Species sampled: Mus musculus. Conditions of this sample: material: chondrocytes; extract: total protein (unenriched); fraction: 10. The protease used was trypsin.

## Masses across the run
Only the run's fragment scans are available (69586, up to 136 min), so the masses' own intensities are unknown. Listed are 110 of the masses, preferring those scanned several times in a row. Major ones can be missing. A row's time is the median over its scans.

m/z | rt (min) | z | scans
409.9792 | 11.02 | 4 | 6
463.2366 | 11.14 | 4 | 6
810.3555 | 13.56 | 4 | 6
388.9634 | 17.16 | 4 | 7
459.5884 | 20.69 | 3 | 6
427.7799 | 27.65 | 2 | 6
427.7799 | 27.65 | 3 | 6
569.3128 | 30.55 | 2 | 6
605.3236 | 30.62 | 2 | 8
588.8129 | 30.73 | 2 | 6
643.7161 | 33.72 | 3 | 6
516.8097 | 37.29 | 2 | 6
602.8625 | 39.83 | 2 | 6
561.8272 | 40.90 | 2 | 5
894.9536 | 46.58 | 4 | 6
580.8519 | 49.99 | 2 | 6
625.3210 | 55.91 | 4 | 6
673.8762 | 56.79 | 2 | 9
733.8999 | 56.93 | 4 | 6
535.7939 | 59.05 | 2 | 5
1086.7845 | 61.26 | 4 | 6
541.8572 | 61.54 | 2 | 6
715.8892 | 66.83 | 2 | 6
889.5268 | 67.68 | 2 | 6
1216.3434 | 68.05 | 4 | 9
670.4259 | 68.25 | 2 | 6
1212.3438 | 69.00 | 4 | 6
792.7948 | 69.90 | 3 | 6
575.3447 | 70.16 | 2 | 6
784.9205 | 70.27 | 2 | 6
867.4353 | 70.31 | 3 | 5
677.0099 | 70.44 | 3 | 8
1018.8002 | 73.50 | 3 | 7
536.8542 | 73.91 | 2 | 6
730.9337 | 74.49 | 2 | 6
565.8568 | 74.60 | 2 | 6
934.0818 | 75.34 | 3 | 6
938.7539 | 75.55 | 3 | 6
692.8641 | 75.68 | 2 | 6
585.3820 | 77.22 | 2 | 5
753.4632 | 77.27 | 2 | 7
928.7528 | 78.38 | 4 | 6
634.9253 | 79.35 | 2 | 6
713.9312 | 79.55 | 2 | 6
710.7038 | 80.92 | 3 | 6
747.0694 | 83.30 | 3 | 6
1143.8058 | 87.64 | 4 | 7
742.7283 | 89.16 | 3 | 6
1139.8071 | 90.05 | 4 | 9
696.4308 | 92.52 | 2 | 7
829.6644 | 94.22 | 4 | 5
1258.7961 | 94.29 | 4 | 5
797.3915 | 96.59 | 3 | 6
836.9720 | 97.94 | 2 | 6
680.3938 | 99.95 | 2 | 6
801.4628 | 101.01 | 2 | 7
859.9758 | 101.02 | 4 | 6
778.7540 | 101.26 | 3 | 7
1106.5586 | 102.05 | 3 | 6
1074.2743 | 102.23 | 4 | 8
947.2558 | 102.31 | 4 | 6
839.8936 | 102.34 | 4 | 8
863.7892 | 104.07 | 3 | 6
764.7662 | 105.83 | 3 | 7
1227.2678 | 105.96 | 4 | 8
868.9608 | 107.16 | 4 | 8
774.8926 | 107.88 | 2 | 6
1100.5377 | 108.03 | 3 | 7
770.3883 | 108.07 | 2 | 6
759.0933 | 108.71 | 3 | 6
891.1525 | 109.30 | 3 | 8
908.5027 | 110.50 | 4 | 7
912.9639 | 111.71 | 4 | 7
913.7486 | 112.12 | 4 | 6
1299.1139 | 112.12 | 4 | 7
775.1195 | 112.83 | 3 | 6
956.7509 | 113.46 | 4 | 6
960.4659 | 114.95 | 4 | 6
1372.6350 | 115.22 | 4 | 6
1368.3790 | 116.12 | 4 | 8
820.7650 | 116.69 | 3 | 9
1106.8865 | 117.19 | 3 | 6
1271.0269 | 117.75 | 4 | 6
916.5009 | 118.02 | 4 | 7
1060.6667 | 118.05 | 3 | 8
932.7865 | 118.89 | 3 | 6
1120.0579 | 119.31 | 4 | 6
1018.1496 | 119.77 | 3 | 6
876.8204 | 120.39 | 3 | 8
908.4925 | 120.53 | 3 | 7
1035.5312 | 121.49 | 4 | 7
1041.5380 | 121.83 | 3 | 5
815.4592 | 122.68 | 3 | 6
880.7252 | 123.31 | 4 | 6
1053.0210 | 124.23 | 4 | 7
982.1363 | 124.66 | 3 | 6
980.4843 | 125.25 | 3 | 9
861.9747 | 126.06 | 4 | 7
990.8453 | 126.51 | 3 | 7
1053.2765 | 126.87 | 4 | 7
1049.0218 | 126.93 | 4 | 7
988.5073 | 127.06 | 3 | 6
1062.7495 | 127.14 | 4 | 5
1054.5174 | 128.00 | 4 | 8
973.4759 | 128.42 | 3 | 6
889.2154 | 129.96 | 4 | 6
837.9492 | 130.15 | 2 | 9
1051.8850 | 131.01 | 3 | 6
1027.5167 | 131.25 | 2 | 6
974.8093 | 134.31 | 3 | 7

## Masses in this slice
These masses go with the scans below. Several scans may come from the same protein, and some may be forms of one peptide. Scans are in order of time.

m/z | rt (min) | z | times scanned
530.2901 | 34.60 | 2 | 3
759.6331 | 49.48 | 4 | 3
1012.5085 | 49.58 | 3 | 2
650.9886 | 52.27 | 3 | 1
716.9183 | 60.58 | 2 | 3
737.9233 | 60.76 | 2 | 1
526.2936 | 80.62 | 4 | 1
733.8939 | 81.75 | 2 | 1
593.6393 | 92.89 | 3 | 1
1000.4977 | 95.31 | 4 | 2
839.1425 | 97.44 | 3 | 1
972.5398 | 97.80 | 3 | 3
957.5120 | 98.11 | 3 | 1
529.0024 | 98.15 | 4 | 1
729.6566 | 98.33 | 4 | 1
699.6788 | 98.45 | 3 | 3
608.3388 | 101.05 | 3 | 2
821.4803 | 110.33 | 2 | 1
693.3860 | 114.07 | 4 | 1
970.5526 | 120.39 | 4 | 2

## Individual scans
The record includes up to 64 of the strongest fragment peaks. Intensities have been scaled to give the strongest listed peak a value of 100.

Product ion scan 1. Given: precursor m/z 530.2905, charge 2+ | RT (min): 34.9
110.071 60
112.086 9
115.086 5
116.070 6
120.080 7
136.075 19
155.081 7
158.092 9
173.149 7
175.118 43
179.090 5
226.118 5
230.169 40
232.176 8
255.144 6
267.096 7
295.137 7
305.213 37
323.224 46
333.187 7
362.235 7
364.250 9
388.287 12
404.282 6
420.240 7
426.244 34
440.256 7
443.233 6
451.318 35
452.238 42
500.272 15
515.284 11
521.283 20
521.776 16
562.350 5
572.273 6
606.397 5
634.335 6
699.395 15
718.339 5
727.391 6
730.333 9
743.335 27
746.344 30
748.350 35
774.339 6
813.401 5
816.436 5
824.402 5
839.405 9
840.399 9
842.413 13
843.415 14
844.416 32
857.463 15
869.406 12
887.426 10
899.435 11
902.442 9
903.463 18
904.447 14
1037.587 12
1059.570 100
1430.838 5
Possible identities: no peptide assigned

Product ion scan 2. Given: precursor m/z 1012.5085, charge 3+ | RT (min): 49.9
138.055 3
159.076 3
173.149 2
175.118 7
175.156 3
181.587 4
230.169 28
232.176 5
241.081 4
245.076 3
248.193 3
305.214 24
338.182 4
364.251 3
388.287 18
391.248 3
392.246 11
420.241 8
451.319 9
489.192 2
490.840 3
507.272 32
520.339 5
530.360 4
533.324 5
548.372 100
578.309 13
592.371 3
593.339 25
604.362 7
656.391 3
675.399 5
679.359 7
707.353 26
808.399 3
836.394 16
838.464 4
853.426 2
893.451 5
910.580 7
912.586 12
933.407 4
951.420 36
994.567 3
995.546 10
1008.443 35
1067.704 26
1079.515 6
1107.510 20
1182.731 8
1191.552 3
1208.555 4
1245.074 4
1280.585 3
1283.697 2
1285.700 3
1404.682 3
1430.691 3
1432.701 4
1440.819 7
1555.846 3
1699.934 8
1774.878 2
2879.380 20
Possible identities:
  (tmtpro)-SDAEEDGVTGSQDEEDSK(tmtpro)PK(tmtpro) (confidence 99%)
Source protein: Calnexin (Canx, P35564)
Peak assignments: 548.372 = y2 | 951.420 = b6 | 1008.443 = b7 | 507.272 = b2 | 1067.704 = y4 | 707.353 = b4 | 305.214 = whole tag | 1107.510 = b8 | 836.394 = b5 | 578.309 = b3 | 392.246 = b1 | 451.319 = y1 | 1182.731 = y5 | 1440.819 = y7 | 679.359 = a4 | 1079.515 = a8 | 520.339 = internal SK(tmtpro) | 1208.555 = b9 | 530.360 = y2-H2O | 933.407 = b6-H2O | 490.840 = y3 2+ | 808.399 = a5 | 656.391 = y6 2+ | 364.251 = a1 | 1555.846 = y8 | 159.076 = internal TG | 245.076 = internal ED

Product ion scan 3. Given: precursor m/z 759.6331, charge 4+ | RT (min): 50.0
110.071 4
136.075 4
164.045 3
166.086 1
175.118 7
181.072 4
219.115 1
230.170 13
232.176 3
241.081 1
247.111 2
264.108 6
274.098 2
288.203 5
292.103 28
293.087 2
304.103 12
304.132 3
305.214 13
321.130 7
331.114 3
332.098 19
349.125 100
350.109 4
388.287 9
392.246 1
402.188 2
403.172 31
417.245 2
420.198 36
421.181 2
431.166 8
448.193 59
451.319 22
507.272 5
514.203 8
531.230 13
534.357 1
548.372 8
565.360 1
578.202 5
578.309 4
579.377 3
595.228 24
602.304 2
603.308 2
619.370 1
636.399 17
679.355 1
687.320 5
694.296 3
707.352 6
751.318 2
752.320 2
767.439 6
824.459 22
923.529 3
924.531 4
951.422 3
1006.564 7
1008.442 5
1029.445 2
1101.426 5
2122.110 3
The same neutral mass as scan 2, at another charge and at about the same time. Shared peaks include scan 2's b1, b2, b3, b4, b6, b7, y1 and y2.
Possible identities:
  (tmtpro)-SDAEEDGVTGSQDEEDSK(tmtpro)PK(tmtpro) (confidence 90%)
Source protein: Calnexin (Canx, P35564)
Peak assignments: 451.319 = y1 | 305.214 = whole tag | 548.372 = y2 | 707.352 = b4 | 1008.442 = b7 | 507.272 = b2 | 578.309 = b3 | 951.422 = b6 | 392.246 = b1 | 534.357 = y4 2+ | 679.355 = a4

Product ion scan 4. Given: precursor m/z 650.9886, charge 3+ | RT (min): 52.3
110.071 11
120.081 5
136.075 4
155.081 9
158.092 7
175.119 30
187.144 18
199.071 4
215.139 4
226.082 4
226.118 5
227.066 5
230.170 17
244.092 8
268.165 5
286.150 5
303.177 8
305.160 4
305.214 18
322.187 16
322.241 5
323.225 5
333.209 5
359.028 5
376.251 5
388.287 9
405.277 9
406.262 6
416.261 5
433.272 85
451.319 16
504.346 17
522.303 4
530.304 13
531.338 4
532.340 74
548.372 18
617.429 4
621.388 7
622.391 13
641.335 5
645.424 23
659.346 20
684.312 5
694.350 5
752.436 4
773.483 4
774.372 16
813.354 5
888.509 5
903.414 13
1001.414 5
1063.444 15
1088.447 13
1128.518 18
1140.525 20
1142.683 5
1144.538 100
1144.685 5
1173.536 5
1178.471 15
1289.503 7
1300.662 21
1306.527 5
Possible identities:
  (tmtpro)-QVIQDC(cam)EDENIQR (confidence 99%)
Source protein: Integrin alpha-1 (Itga1, Q3V3R4)
Peak assignments: 433.272 = b1 | 532.340 = b2 | 175.119 = y1 | 645.424 = b3 | 659.346 = y5 | 305.214 = whole tag | 504.346 = a2 | 774.372 = y6 | 1178.471 = y9 | 1063.444 = y8 | 530.304 = y4 | 903.414 = y7 | 405.277 = a1 | 303.177 = y2 | 244.092 = internal QD | 1289.503 = y10-NH3 | 158.092 = y1-NH3 | 1306.527 = y10 | 416.261 = y3 | 888.509 = b5 | 286.150 = y2-NH3 | 641.335 = y5-H2O | 773.483 = b4 | 617.429 = a3

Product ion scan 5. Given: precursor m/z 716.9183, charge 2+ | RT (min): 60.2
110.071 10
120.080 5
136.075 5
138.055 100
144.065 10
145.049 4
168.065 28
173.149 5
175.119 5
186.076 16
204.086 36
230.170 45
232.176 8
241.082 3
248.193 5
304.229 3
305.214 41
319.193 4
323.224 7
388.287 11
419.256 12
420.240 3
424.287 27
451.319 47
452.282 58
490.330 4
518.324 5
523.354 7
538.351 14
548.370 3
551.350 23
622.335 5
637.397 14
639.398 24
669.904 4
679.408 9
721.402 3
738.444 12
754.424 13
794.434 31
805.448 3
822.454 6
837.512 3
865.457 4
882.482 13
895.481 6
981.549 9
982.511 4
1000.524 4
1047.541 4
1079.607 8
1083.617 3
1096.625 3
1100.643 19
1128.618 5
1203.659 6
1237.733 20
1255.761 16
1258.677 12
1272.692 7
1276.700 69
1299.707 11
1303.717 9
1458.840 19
Possible identities:
  (tmtpro)-FVQDTSK(tmtpro) (confidence 99%)
Source protein: Tensin-2 (Tns2, Q8CGB6) (or a close relative)
Peak assignments: 452.282 = b1 | 451.319 = y1 | 305.214 = whole tag | 794.434 = b4 | 424.287 = a1 | 639.398 = y3 | 551.350 = b2 | 538.351 = y2 | 754.424 = y4 | 882.482 = y5 | 679.408 = b3 | 981.549 = y6 | 523.354 = a2 | 895.481 = b5 | 120.080 = imm F | 865.457 = y5-NH3 | 982.511 = b6

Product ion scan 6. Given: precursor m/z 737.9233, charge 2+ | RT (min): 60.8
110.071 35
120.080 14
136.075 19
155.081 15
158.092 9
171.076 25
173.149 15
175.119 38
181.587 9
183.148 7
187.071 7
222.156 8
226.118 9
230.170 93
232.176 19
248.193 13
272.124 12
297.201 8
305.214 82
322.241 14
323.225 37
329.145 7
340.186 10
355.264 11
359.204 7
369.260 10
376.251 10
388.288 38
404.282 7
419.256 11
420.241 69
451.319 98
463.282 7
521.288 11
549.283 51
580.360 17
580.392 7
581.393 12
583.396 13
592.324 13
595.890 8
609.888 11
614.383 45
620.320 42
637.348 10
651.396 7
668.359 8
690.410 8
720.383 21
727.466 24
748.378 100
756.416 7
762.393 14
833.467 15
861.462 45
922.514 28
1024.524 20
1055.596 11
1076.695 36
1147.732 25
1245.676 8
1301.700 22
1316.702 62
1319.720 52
Possible identities:
  (tmtpro)-DEAQLYK(tmtpro) (confidence 99%)
Source protein: Exocyst complex component 3 (Exoc3, Q6KAR6)
Peak assignments: 748.378 = b4 | 451.319 = y1 | 305.214 = whole tag | 420.241 = b1 | 549.283 = b2 | 861.462 = b5 | 614.383 = y2 | 620.320 = b3 | 727.466 = y3 | 720.383 = a4 | 1024.524 = b6 | 136.075 = imm Y | 833.467 = a5 | 592.324 = a3 | 521.288 = a2 | 1055.596 = y6 | 329.145 = internal EAQ

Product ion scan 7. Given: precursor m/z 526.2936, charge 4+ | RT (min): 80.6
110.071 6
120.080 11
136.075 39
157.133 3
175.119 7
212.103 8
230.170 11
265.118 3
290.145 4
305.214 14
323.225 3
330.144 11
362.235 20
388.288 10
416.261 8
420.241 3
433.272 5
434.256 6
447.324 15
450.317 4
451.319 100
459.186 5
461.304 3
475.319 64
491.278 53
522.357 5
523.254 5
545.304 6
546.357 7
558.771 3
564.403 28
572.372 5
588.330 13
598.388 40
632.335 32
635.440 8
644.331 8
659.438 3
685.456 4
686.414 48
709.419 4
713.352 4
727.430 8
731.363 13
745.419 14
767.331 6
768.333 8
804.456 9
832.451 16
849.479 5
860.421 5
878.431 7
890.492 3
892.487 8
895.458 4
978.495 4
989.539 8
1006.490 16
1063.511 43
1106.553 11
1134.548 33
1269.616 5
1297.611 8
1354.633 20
Possible identities:
  (tmtpro)-DSHSFQGAYGLALK(tmtpro) (confidence 99%)
Source protein: Tensin-2 (Tns2, Q8CGB6)
Peak assignments: 451.319 = y1 | 1063.511 = b7 | 136.075 = imm Y | 1134.548 = b8 | 564.403 = y2 | 1354.633 = b10 | 1006.490 = b6 | 305.214 = whole tag | 731.363 = b4 | 120.080 = imm F | 1106.553 = a8 | 644.331 = b3 | 1297.611 = b9 | 635.440 = y3 | 878.431 = b5 | 110.071 = imm H | 1269.616 = a9 | 523.254 = b7-H2O 2+ | 860.421 = b5-H2O | 713.352 = b4-H2O | 978.495 = a6 | 420.241 = b1 | 558.771 = b8-H2O 2+

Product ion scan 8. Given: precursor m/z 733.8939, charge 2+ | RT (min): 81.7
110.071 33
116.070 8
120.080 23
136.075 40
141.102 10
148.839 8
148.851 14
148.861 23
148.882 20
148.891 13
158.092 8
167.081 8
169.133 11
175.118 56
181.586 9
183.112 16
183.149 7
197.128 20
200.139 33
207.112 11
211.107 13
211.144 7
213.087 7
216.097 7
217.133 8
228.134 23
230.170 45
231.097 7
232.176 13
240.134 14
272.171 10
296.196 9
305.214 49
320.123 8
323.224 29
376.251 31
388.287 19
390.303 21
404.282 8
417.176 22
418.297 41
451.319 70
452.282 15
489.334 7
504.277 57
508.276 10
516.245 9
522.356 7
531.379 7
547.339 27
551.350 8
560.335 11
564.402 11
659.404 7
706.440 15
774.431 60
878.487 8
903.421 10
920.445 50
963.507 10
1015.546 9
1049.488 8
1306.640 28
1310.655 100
Possible identities:
  (tmtpro)-LEPFGDVTER (confidence 60%)
Source protein: Polypeptide N-acetylgalactosaminyltransferase 12 (Galnt12, Q8BGT9), if the peptide is right
Peak assignments: 504.277 = y4 | 175.118 = y1 | 920.445 = y8 | 305.214 = whole tag | 418.297 = b1 | 547.339 = b2 | 120.080 = imm F | 417.176 = internal PFGD | 390.303 = a1 | 903.421 = y8-NH3 | 963.507 = b6 | 516.245 = y9-H2O 2+ | 320.123 = internal FGD | 158.092 = y1-NH3 | 1049.488 = y9

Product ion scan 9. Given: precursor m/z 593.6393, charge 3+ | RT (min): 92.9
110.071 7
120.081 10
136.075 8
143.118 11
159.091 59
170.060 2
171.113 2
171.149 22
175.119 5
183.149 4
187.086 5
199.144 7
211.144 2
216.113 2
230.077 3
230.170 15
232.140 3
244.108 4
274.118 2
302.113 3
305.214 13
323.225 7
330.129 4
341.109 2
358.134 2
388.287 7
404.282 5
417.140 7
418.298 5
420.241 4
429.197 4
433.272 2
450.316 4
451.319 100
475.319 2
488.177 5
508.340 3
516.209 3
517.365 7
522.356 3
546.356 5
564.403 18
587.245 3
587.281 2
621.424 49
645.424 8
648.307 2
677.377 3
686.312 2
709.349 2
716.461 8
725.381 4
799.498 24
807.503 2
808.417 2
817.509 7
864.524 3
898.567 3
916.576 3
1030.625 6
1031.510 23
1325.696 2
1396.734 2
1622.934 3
Possible identities:
  VVDDWANDGWGLK(tmtpro) (confidence 99%)
Source protein: Calnexin (Canx, P35564)
Peak assignments: 451.319 = y1 | 159.091 = imm W | 621.424 = y3 | 171.149 = a2 | 564.403 = y2 | 305.214 = whole tag | 143.118 = internal GL-CO | 199.144 = b2 | 417.140 = internal DDW | 488.177 = internal DDWA | 330.129 = internal VDD | 429.197 = b4 | 244.108 = internal GW | 302.113 = internal DW | 230.077 = internal ND | 864.524 = y5 | 516.209 = internal VDDW | 171.113 = internal GL | 807.503 = y4 | 274.118 = internal DW-CO | 216.113 = internal GW-CO | 686.312 = b6 | 358.134 = internal ANDG

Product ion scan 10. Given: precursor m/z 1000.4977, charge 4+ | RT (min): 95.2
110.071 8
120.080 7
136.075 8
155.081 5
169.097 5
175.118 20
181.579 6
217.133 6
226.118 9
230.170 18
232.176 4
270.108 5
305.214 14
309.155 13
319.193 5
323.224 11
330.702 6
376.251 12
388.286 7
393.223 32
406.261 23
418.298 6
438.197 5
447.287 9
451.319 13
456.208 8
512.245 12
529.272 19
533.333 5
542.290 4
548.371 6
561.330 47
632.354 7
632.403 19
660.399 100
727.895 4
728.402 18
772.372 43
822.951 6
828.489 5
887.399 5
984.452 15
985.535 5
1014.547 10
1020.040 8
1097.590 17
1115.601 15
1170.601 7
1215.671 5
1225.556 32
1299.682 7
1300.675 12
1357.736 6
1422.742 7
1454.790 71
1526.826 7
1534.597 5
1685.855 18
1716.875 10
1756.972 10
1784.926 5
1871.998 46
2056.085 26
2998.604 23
Possible identities:
  (tmtpro)-TPELLTSSRPEQLDPSPFSQTSAPGSPN(deam)GWPQER (confidence 90%)
Source protein: Tensin-2 (Tns2, Q8CGB6)
Peak assignments: 1871.998 = b14 | 772.372 = y6 | 1225.556 = y11 | 2056.085 = b16 | 406.261 = b1 | 175.118 = y1 | 529.272 = y4 | 984.452 = y8 | 305.214 = whole tag | 512.245 = y4-NH3 | 1756.972 = b13 | 226.118 = internal APG | 1020.040 = b16-NH3 2+ | 632.354 = b3 | 120.080 = imm F | 887.399 = y7 | 270.108 = internal PN(deam)G

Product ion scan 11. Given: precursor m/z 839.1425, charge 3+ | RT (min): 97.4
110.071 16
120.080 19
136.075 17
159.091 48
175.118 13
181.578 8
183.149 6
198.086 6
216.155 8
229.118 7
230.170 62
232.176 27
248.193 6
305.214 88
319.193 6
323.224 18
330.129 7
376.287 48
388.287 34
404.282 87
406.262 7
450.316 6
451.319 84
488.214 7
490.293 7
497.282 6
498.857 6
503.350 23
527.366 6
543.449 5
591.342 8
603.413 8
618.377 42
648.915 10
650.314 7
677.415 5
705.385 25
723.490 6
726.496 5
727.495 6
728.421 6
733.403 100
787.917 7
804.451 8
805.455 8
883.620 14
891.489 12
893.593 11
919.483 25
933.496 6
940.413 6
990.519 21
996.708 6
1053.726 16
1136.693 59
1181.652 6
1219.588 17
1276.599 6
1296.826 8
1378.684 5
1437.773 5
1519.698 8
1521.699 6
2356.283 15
Possible identities:
  (tmtpro)-VVDDWANDGWGLK(tmtpro)K(tmtpro) (confidence 99%)
Source protein: Calnexin (Canx, P35564)
Peak assignments: 733.403 = b4 | 305.214 = whole tag | 404.282 = b1 | 451.319 = y1 | 159.091 = imm W | 376.287 = a1 | 618.377 = b3 | 919.483 = b5 | 503.350 = b2 | 990.519 = b6 | 1219.588 = b8 | 1053.726 = y4 | 883.620 = y2 | 891.489 = a5 | 648.915 = y6 2+ | 1519.698 = b11 | 603.413 = internal GLK(tmtpro) | 1296.826 = y6 | 330.129 = internal VDD | 1276.599 = b9 | 996.708 = y3 | 498.857 = y3 2+ | 527.366 = y4 2+

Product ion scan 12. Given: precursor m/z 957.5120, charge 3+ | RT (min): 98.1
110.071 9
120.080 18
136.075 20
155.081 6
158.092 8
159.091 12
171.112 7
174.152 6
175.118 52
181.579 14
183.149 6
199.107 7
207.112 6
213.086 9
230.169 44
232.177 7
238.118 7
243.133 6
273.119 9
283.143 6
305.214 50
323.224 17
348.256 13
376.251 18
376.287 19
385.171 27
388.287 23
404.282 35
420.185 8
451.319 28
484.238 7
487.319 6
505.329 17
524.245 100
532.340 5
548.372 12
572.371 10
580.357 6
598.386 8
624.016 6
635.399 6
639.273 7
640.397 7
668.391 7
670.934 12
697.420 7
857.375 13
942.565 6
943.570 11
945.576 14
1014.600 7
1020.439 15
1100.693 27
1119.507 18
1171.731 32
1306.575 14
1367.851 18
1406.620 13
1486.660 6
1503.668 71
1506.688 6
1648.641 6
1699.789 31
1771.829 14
Possible identities:
  (tmtpro)-VTYK(tmtpro)APVPTGEVYFADSFDR (confidence 99%)
Source protein: Calnexin (Canx, P35564)
Peak assignments: 524.245 = y4 | 1503.668 = y13 | 175.118 = y1 | 305.214 = whole tag | 404.282 = b1 | 1171.731 = b5 | 1699.789 = y15 | 1100.693 = b4 | 385.171 = internal PTGE | 136.075 = imm Y | 376.287 = a1 | 120.080 = imm F | 1119.507 = y9 | 1367.851 = b7 | 505.329 = b2 | 1020.439 = y8 | 1406.620 = y12 | 857.375 = y7 | 273.119 = y2-NH3 | 420.185 = y3-NH3 | 158.092 = y1-NH3 | 697.420 = internal TYK(tmtpro) | 484.238 = internal PTGEV | 668.391 = b3 | 171.112 = internal PT-CO | 199.107 = internal PT | 640.397 = a3 | 639.273 = y5 | 487.319 = b2-H2O

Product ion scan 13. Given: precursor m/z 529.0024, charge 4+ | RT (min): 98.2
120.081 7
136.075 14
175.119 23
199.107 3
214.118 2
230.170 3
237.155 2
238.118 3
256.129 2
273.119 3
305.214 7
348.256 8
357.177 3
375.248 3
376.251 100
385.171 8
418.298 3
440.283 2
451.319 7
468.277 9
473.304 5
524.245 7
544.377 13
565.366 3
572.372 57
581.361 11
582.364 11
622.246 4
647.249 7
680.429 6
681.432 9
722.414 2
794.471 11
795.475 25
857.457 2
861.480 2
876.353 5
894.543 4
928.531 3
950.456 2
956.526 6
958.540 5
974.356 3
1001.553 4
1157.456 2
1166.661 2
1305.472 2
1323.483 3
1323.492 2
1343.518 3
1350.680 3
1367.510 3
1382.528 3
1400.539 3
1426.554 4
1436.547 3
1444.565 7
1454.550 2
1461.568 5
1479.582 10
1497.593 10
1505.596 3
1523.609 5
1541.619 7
Possible identities:
  (tmtpro)-APVPTGEVYFADSFDR + a calcium ion in place of two protons (+37.947 Da) (site open) (confidence 90%)
Source protein: Calnexin (Canx, P35564)
Peak assignments: 376.251 = b1 | 572.372 = b3 | 175.119 = y1 | 136.075 = imm Y | 544.377 = a3 | 348.256 = a1 | 385.171 = internal PTGE | 524.245 = y4 | 305.214 = whole tag | 120.081 = imm F | 1444.565 = y12 | 1541.619 = y13 | 473.304 = b2 | 1523.609 = y13-H2O | 1426.554 = y12-H2O | 1343.518 = y11 | 238.118 = internal PTG-H2O | 273.119 = y2-NH3 | 199.107 = internal PT | 256.129 = internal PTG | 1157.456 = y9

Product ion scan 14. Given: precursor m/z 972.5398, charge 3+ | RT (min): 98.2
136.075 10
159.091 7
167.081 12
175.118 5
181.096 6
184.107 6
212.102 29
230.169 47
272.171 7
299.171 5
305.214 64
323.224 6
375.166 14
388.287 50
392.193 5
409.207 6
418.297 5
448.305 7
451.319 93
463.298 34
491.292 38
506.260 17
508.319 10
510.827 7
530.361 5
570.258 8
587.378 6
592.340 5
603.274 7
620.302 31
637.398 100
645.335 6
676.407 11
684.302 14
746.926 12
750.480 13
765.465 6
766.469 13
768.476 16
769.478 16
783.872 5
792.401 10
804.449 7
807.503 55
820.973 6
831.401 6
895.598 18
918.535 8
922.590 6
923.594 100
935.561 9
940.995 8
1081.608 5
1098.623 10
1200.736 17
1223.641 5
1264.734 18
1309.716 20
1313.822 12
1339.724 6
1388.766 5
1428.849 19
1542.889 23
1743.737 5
Possible identities:
  (tmtpro)-WK(tmtpro)PPM(ox)IDNPNYQGIWK(tmtpro) (confidence 65%)
  (tmtpro)-WK(tmtpro)PP(ox)MIDNPNYQGIWK(tmtpro) (confidence 30%)
Localization is not certain.
Source protein: Calnexin (Canx, P35564)
Peak assignments (first sequence): 637.398 = y2 | 923.594 = b2 | 451.319 = y1 | 305.214 = whole tag | 807.503 = y4 | 491.292 = b1 | 463.298 = a1 | 212.102 = internal NP | 1542.889 = b8-CH4SO | 1309.716 = y8 | 1428.849 = b7-CH4SO | 1264.734 = b5 | 895.598 = a2 | 1200.736 = b5-CH4SO | 375.166 = internal PNY | 684.302 = internal PPM(ox)IDN | 750.480 = y3 | 1313.822 = b6-CH4SO | 746.926 = b7 2+ | 1098.623 = y6 | 136.075 = imm Y | 935.561 = y5 | 570.258 = internal PPM(ox)ID | 918.535 = y5-NH3 | 159.091 = imm W | 510.827 = b3 2+ | 184.107 = internal NP-CO | 299.171 = internal QGI | 530.361 = internal K(tmtpro)P

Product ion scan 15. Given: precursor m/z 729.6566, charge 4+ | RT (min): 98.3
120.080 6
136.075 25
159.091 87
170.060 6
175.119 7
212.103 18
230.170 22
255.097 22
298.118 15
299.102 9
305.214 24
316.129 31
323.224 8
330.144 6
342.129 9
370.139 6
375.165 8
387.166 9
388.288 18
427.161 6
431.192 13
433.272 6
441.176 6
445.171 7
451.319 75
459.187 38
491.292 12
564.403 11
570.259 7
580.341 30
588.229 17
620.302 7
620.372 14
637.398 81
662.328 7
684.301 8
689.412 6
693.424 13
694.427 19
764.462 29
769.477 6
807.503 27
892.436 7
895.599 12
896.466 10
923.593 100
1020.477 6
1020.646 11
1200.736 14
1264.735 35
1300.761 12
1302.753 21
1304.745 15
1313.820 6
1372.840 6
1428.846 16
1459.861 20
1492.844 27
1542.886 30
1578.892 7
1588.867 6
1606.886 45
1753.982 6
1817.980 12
Possible identities:
  (tmtpro)-WK(tmtpro)PPM(ox)IDNPNYQGIWK(tmtpro) (confidence 60%)
  (tmtpro)-WK(tmtpro)PP(ox)MIDNPNYQGIWK(tmtpro) (confidence 30%)
  (tmtpro)-WK(tmtpro)P(ox)PMIDNPNYQGIWK(tmtpro) (confidence 5%)
Localization is not certain.
Source protein: Calnexin (Canx, P35564)
Peak assignments (first sequence): 923.593 = b2 | 159.091 = imm W | 637.398 = y2 | 451.319 = y1 | 1606.886 = b8 | 1264.735 = b5 | 1542.886 = b8-CH4SO | 1492.844 = b7 | 807.503 = y4 | 136.075 = imm Y | 305.214 = whole tag | 212.103 = internal NP | 1428.846 = b7-CH4SO | 620.372 = y2-NH3 | 1200.736 = b5-CH4SO | 895.599 = a2 | 1817.980 = b10 | 491.292 = b1 | 1020.646 = b3 | 375.165 = internal PNY | 684.301 = internal PPM(ox)IDN | 1578.892 = a8 | 570.259 = internal PPM(ox)ID | 1753.982 = b10-CH4SO | 1588.867 = b8-H2O | 1313.820 = b6-CH4SO | 689.412 = b6 2+

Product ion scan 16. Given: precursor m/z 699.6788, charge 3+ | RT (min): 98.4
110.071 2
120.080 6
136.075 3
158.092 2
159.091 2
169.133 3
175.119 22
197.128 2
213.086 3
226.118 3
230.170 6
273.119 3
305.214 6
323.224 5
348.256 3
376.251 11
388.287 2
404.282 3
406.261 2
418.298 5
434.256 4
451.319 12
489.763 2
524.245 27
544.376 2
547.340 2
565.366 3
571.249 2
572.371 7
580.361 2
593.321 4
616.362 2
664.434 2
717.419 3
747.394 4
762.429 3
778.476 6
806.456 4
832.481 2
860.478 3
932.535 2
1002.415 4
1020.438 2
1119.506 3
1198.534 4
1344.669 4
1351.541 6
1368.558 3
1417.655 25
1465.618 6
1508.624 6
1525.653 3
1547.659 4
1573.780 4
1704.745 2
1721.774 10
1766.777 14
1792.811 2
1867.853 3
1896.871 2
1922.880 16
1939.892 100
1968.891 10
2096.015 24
Possible identities:
  (tmtpro)-APVPTGEVYFADSFDR plus a sodium ion in place of a proton (+21.982 Da), site not determined (confidence 40%)
Source protein: Calnexin (Canx, P35564), if the peptide is right
Peak assignments: 524.245 = y4 | 175.119 = y1 | 376.251 = b1 | 1721.774 = y15 | 572.371 = b3 | 1508.624 = y13-NH3 | 305.214 = whole tag | 120.080 = imm F | 1573.780 = b12 | 136.075 = imm Y | 1525.653 = y13 | 1119.506 = y9 | 348.256 = a1 | 273.119 = y2-NH3 | 158.092 = y1-NH3 | 1704.745 = y15-NH3 | 1020.438 = y8 | 544.376 = a3

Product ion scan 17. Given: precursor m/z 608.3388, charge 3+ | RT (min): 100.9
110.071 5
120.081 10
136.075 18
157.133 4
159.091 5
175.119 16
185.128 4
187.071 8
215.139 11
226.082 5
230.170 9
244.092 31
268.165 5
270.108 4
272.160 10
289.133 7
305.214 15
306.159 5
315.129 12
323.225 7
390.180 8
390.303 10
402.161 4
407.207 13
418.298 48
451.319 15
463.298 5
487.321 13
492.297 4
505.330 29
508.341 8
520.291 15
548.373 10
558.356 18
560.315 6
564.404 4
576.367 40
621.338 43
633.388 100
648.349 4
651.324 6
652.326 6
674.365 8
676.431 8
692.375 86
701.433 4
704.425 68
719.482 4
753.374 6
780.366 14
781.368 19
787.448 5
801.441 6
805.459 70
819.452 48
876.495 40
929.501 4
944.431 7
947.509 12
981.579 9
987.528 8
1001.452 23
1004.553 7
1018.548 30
Possible identities:
  (tmtpro)-ISAGADQALATLTMR (confidence 99%)
Source protein: Tensin-2 (Tns2, Q8CGB6)
Peak assignments: 633.388 = b4 | 692.375 = y6 | 805.459 = y7 | 704.425 = b5 | 418.298 = b1 | 819.452 = b6 | 621.338 = y5 | 576.367 = b3 | 876.495 = y8 | 244.092 = internal DQ | 1018.548 = b8 | 505.330 = b2 | 558.356 = b3-H2O | 175.119 = y1 | 520.291 = y4 | 305.214 = whole tag | 407.207 = y3 | 487.321 = b2-H2O | 315.129 = internal ADQ | 947.509 = b7 | 215.139 = internal TL | 390.303 = a1 | 548.373 = a3 | 390.180 = y3-NH3 | 187.071 = internal AD | 676.431 = a5 | 674.365 = y6-H2O | 987.528 = y9-NH3 | 289.133 = y2-NH3 | 1004.553 = y9 | 801.441 = b6-H2O | 651.324 = y13-NH3 2+ | 306.159 = y2 | 787.448 = y7-H2O | 157.133 = internal AL-CO | 185.128 = internal AL | 929.501 = b7-H2O

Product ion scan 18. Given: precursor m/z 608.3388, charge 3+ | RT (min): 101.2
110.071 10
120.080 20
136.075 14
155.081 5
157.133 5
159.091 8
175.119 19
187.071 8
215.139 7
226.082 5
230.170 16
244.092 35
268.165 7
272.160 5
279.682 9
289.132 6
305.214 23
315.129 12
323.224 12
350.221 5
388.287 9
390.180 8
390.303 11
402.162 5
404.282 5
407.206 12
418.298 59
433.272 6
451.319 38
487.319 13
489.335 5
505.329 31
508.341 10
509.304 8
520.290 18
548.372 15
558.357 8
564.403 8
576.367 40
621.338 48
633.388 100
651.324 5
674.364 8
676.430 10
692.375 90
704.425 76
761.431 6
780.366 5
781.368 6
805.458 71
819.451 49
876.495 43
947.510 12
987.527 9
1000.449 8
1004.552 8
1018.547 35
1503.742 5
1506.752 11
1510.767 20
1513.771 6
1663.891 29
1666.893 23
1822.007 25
The same precursor as scan 17 and at about the same time. The peaks in common include scan 17's y1, y3, y4, y5, y6, y7, y8 and y9.
Possible identities:
  (tmtpro)-ISAGADQALATLTMR (confidence 99%)
Source protein: Tensin-2 (Tns2, Q8CGB6)
Peak assignments: 633.388 = b4 | 692.375 = y6 | 704.425 = b5 | 805.458 = y7 | 418.298 = b1 | 819.451 = b6 | 621.338 = y5 | 876.495 = y8 | 576.367 = b3 | 1018.547 = b8 | 244.092 = internal DQ | 505.329 = b2 | 305.214 = whole tag | 175.119 = y1 | 520.290 = y4 | 548.372 = a3 | 487.319 = b2-H2O | 407.206 = y3 | 947.510 = b7 | 315.129 = internal ADQ | 390.303 = a1 | 676.430 = a5 | 987.527 = y9-NH3 | 674.364 = y6-H2O | 390.180 = y3-NH3 | 558.357 = b3-H2O | 187.071 = internal AD | 1004.552 = y9 | 215.139 = internal TL | 289.132 = y2-NH3 | 651.324 = y13-NH3 2+

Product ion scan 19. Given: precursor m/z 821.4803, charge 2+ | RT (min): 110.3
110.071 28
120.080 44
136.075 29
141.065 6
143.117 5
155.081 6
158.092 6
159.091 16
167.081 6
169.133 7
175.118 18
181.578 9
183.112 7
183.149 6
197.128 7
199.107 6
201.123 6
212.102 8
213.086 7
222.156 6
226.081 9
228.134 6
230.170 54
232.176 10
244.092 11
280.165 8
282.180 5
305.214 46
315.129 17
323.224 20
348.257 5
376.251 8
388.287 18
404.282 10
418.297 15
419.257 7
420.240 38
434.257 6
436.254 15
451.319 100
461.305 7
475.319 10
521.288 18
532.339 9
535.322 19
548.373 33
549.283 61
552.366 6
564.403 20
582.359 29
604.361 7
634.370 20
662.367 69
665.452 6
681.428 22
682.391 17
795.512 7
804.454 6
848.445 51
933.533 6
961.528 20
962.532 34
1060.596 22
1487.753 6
Possible identities:
  (tmtpro)-DELWLVMK(tmtpro) (confidence 99%)
Source protein: STE20/SPS1-related proline-alanine-rich protein kinase (Stk39, Q9Z1W9) (or a close relative)
Peak assignments: 451.319 = y1 | 662.367 = b3 | 549.283 = b2 | 848.445 = b4 | 305.214 = whole tag | 420.240 = b1 | 582.359 = y2 | 1060.596 = b6 | 681.428 = y3 | 634.370 = a3 | 961.528 = b5 | 521.288 = a2 | 159.091 = imm W | 933.533 = a5

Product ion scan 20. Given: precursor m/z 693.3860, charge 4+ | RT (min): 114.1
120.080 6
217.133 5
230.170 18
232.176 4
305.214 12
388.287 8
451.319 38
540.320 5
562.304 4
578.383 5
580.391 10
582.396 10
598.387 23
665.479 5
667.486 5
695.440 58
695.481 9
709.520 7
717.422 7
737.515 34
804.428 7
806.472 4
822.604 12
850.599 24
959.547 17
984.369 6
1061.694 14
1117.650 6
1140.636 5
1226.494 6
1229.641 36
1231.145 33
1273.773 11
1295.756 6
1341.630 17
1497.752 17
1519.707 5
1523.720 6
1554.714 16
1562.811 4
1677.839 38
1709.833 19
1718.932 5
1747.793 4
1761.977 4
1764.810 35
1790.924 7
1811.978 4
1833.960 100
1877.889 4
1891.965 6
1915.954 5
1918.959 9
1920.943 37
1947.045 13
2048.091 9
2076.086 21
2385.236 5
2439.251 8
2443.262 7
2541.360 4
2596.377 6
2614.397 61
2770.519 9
Possible identities:
  (tmtpro)-K(tmtpro)IPNPDFFEDLEPFK(tmtpro) and a sodium ion in place of a proton (+21.982 Da), position not fixed by the fragments (confidence 90%)
Source protein: Calnexin (Canx, P35564)
Peak assignments: 1833.960 = b10 | 695.440 = y3 | 451.319 = y1 | 1920.943 = y13 | 737.515 = b1 | 850.599 = b2 | 598.387 = y2 | 2076.086 = b12 | 1709.833 = y11 | 1497.752 = y9 | 1061.694 = b4 | 1947.045 = b11 | 822.604 = a2 | 305.214 = whole tag | 1273.773 = b6 | 2048.091 = a12 | 2770.519 = precursor | 709.520 = a1 | 120.080 = imm F | 806.472 = y4-H2O

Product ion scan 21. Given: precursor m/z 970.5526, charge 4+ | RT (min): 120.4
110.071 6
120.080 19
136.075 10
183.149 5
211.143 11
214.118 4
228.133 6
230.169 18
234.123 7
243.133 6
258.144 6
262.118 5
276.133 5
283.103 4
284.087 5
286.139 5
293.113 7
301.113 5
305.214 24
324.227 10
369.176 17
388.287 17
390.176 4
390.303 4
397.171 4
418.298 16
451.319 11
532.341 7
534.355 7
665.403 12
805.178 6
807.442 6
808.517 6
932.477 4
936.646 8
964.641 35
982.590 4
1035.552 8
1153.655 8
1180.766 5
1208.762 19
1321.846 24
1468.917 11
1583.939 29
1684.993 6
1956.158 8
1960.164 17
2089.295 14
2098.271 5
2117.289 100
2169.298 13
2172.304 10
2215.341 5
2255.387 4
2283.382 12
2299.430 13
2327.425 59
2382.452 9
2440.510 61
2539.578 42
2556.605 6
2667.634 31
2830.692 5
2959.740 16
Possible identities:
  (tmtpro)-LNK(tmtpro)PFLFDTK(tmtpro)PLIVQYEVNFQNGIE (confidence 99%)
Source protein: Calnexin (Canx, P35564)
Peak assignments: 2117.289 = b10 | 2440.510 = b13 | 2327.425 = b12 | 2539.578 = b14 | 964.641 = b3 | 2667.634 = b15 | 1583.939 = b8 | 1321.846 = b6 | 305.214 = whole tag | 120.080 = imm F | 1208.762 = b5 | 2959.740 = b17 | 418.298 = b1 | 2089.295 = a10 | 2299.430 = a12 | 211.143 = internal PL | 1468.917 = b7 | 324.227 = internal PLI | 136.075 = imm Y | 936.646 = a3 | 293.113 = internal YE | 532.341 = b2 | 234.123 = internal NF-CO | 534.355 = internal TK(tmtpro) | 228.133 = internal VQ | 1684.993 = b9 | 243.133 = y2-H2O | 1180.766 = a5 | 276.133 = internal FQ | 183.149 = internal PL-CO | 262.118 = internal NF | 2830.692 = b16 | 390.303 = a1 | 390.176 = internal NFQ | 214.118 = internal VN

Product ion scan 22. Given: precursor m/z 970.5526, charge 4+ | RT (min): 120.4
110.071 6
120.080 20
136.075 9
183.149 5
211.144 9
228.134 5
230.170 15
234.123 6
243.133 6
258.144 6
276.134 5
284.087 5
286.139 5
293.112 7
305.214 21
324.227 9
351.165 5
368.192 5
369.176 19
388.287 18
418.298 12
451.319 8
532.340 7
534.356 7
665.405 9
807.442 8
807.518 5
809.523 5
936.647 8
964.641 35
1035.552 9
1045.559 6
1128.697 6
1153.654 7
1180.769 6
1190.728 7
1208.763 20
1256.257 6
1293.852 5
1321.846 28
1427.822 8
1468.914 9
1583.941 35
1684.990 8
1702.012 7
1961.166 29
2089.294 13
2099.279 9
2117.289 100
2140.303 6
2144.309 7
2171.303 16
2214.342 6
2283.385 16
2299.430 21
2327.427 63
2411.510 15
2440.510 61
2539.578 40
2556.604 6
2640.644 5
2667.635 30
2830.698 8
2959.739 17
The same precursor as scan 21 and at about the same time. Recurring here: scan 21's b9, b10, b12, b13, b14, b15, b16 and b17.
Possible identities:
  (tmtpro)-LNK(tmtpro)PFLFDTK(tmtpro)PLIVQYEVNFQNGIE (confidence 99%)
Source protein: Calnexin (Canx, P35564)
Peak assignments: 2117.289 = b10 | 2327.427 = b12 | 2440.510 = b13 | 2539.578 = b14 | 964.641 = b3 | 1583.941 = b8 | 2667.635 = b15 | 1321.846 = b6 | 2299.430 = a12 | 305.214 = whole tag | 1208.763 = b5 | 120.080 = imm F | 2959.739 = b17 | 2089.294 = a10 | 418.298 = b1 | 136.075 = imm Y | 211.144 = internal PL | 324.227 = internal PLI | 1468.914 = b7 | 2099.279 = b10-H2O | 2830.698 = b16 | 1684.990 = b9 | 936.647 = a3 | 293.112 = internal YE | 532.340 = b2 | 534.356 = internal TK(tmtpro) | 243.133 = y2-H2O | 2214.342 = b11 | 1180.769 = a5 | 183.149 = internal PL-CO | 1293.852 = a6 | 276.134 = internal FQ | 228.134 = internal VQ

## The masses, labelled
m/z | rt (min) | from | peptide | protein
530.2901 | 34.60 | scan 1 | no label | -
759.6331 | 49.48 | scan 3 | (tmtpro)-SDAEEDGVTGSQDEEDSK(tmtpro)PK(tmtpro) | Canx
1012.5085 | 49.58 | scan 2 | (tmtpro)-SDAEEDGVTGSQDEEDSK(tmtpro)PK(tmtpro) | Canx
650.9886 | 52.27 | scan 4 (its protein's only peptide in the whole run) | (tmtpro)-QVIQDC(cam)EDENIQR | Itga1 (rests on one peptide)
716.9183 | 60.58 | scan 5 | (tmtpro)-FVQDTSK(tmtpro) | Tns2 (or a close relative)
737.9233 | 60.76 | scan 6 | (tmtpro)-DEAQLYK(tmtpro) | Exoc3
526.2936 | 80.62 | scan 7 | (tmtpro)-DSHSFQGAYGLALK(tmtpro) | Tns2
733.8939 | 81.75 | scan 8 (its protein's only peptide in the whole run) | (tmtpro)-LEPFGDVTER (uncertain) | Galnt12, if the peptide is right (rests on one peptide)
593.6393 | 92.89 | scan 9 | VVDDWANDGWGLK(tmtpro) | Canx
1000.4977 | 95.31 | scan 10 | (tmtpro)-TPELLTSSRPEQLDPSPFSQTSAPGSPN(deam)GWPQER | Tns2
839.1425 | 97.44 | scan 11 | (tmtpro)-VVDDWANDGWGLK(tmtpro)K(tmtpro) | Canx
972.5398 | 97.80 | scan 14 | (tmtpro)-WK(tmtpro)PPM(ox)IDNPNYQGIWK(tmtpro) (site uncertain) | Canx
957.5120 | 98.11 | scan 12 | (tmtpro)-VTYK(tmtpro)APVPTGEVYFADSFDR | Canx
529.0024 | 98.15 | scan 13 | (tmtpro)-APVPTGEVYFADSFDR, carrying a calcium ion in place of two protons (+37.947 Da) at an undetermined site | Canx
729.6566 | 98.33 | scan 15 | (tmtpro)-WK(tmtpro)PPM(ox)IDNPNYQGIWK(tmtpro) (site uncertain) | Canx
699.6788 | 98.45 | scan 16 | (tmtpro)-APVPTGEVYFADSFDR with a sodium ion in place of a proton (+21.982 Da) (unlocalised) (only a guess) | Canx, if the peptide is right
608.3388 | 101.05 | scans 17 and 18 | (tmtpro)-ISAGADQALATLTMR | Tns2
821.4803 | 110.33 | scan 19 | (tmtpro)-DELWLVMK(tmtpro) | Stk39 (or a close relative)
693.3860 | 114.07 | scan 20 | (tmtpro)-K(tmtpro)IPNPDFFEDLEPFK(tmtpro) plus a sodium ion in place of a proton (+21.982 Da), site not determined | Canx
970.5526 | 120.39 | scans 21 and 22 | (tmtpro)-LNK(tmtpro)PFLFDTK(tmtpro)PLIVQYEVNFQNGIE | Canx

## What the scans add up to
- Scans 2, 3, 9, 11, 12, 13, 14, 15, 20, 21 and 22: 8 peptides of Calnexin (Canx, P35564). These scans cover residues 59-78, 136-160, 384-399, 402-416, 447-460 and 553-572 of its 591 residues. Scan 16 may belong here too.
- Scans 5, 7, 10, 17 and 18: 4 peptides of Tensin-2 (Tns2, Q8CGB6). These scans cover residues 251-265, 957-990, 1123-1129 and 1157-1170 of its 1400 residues. 1 of the peptides could also come from a close relative.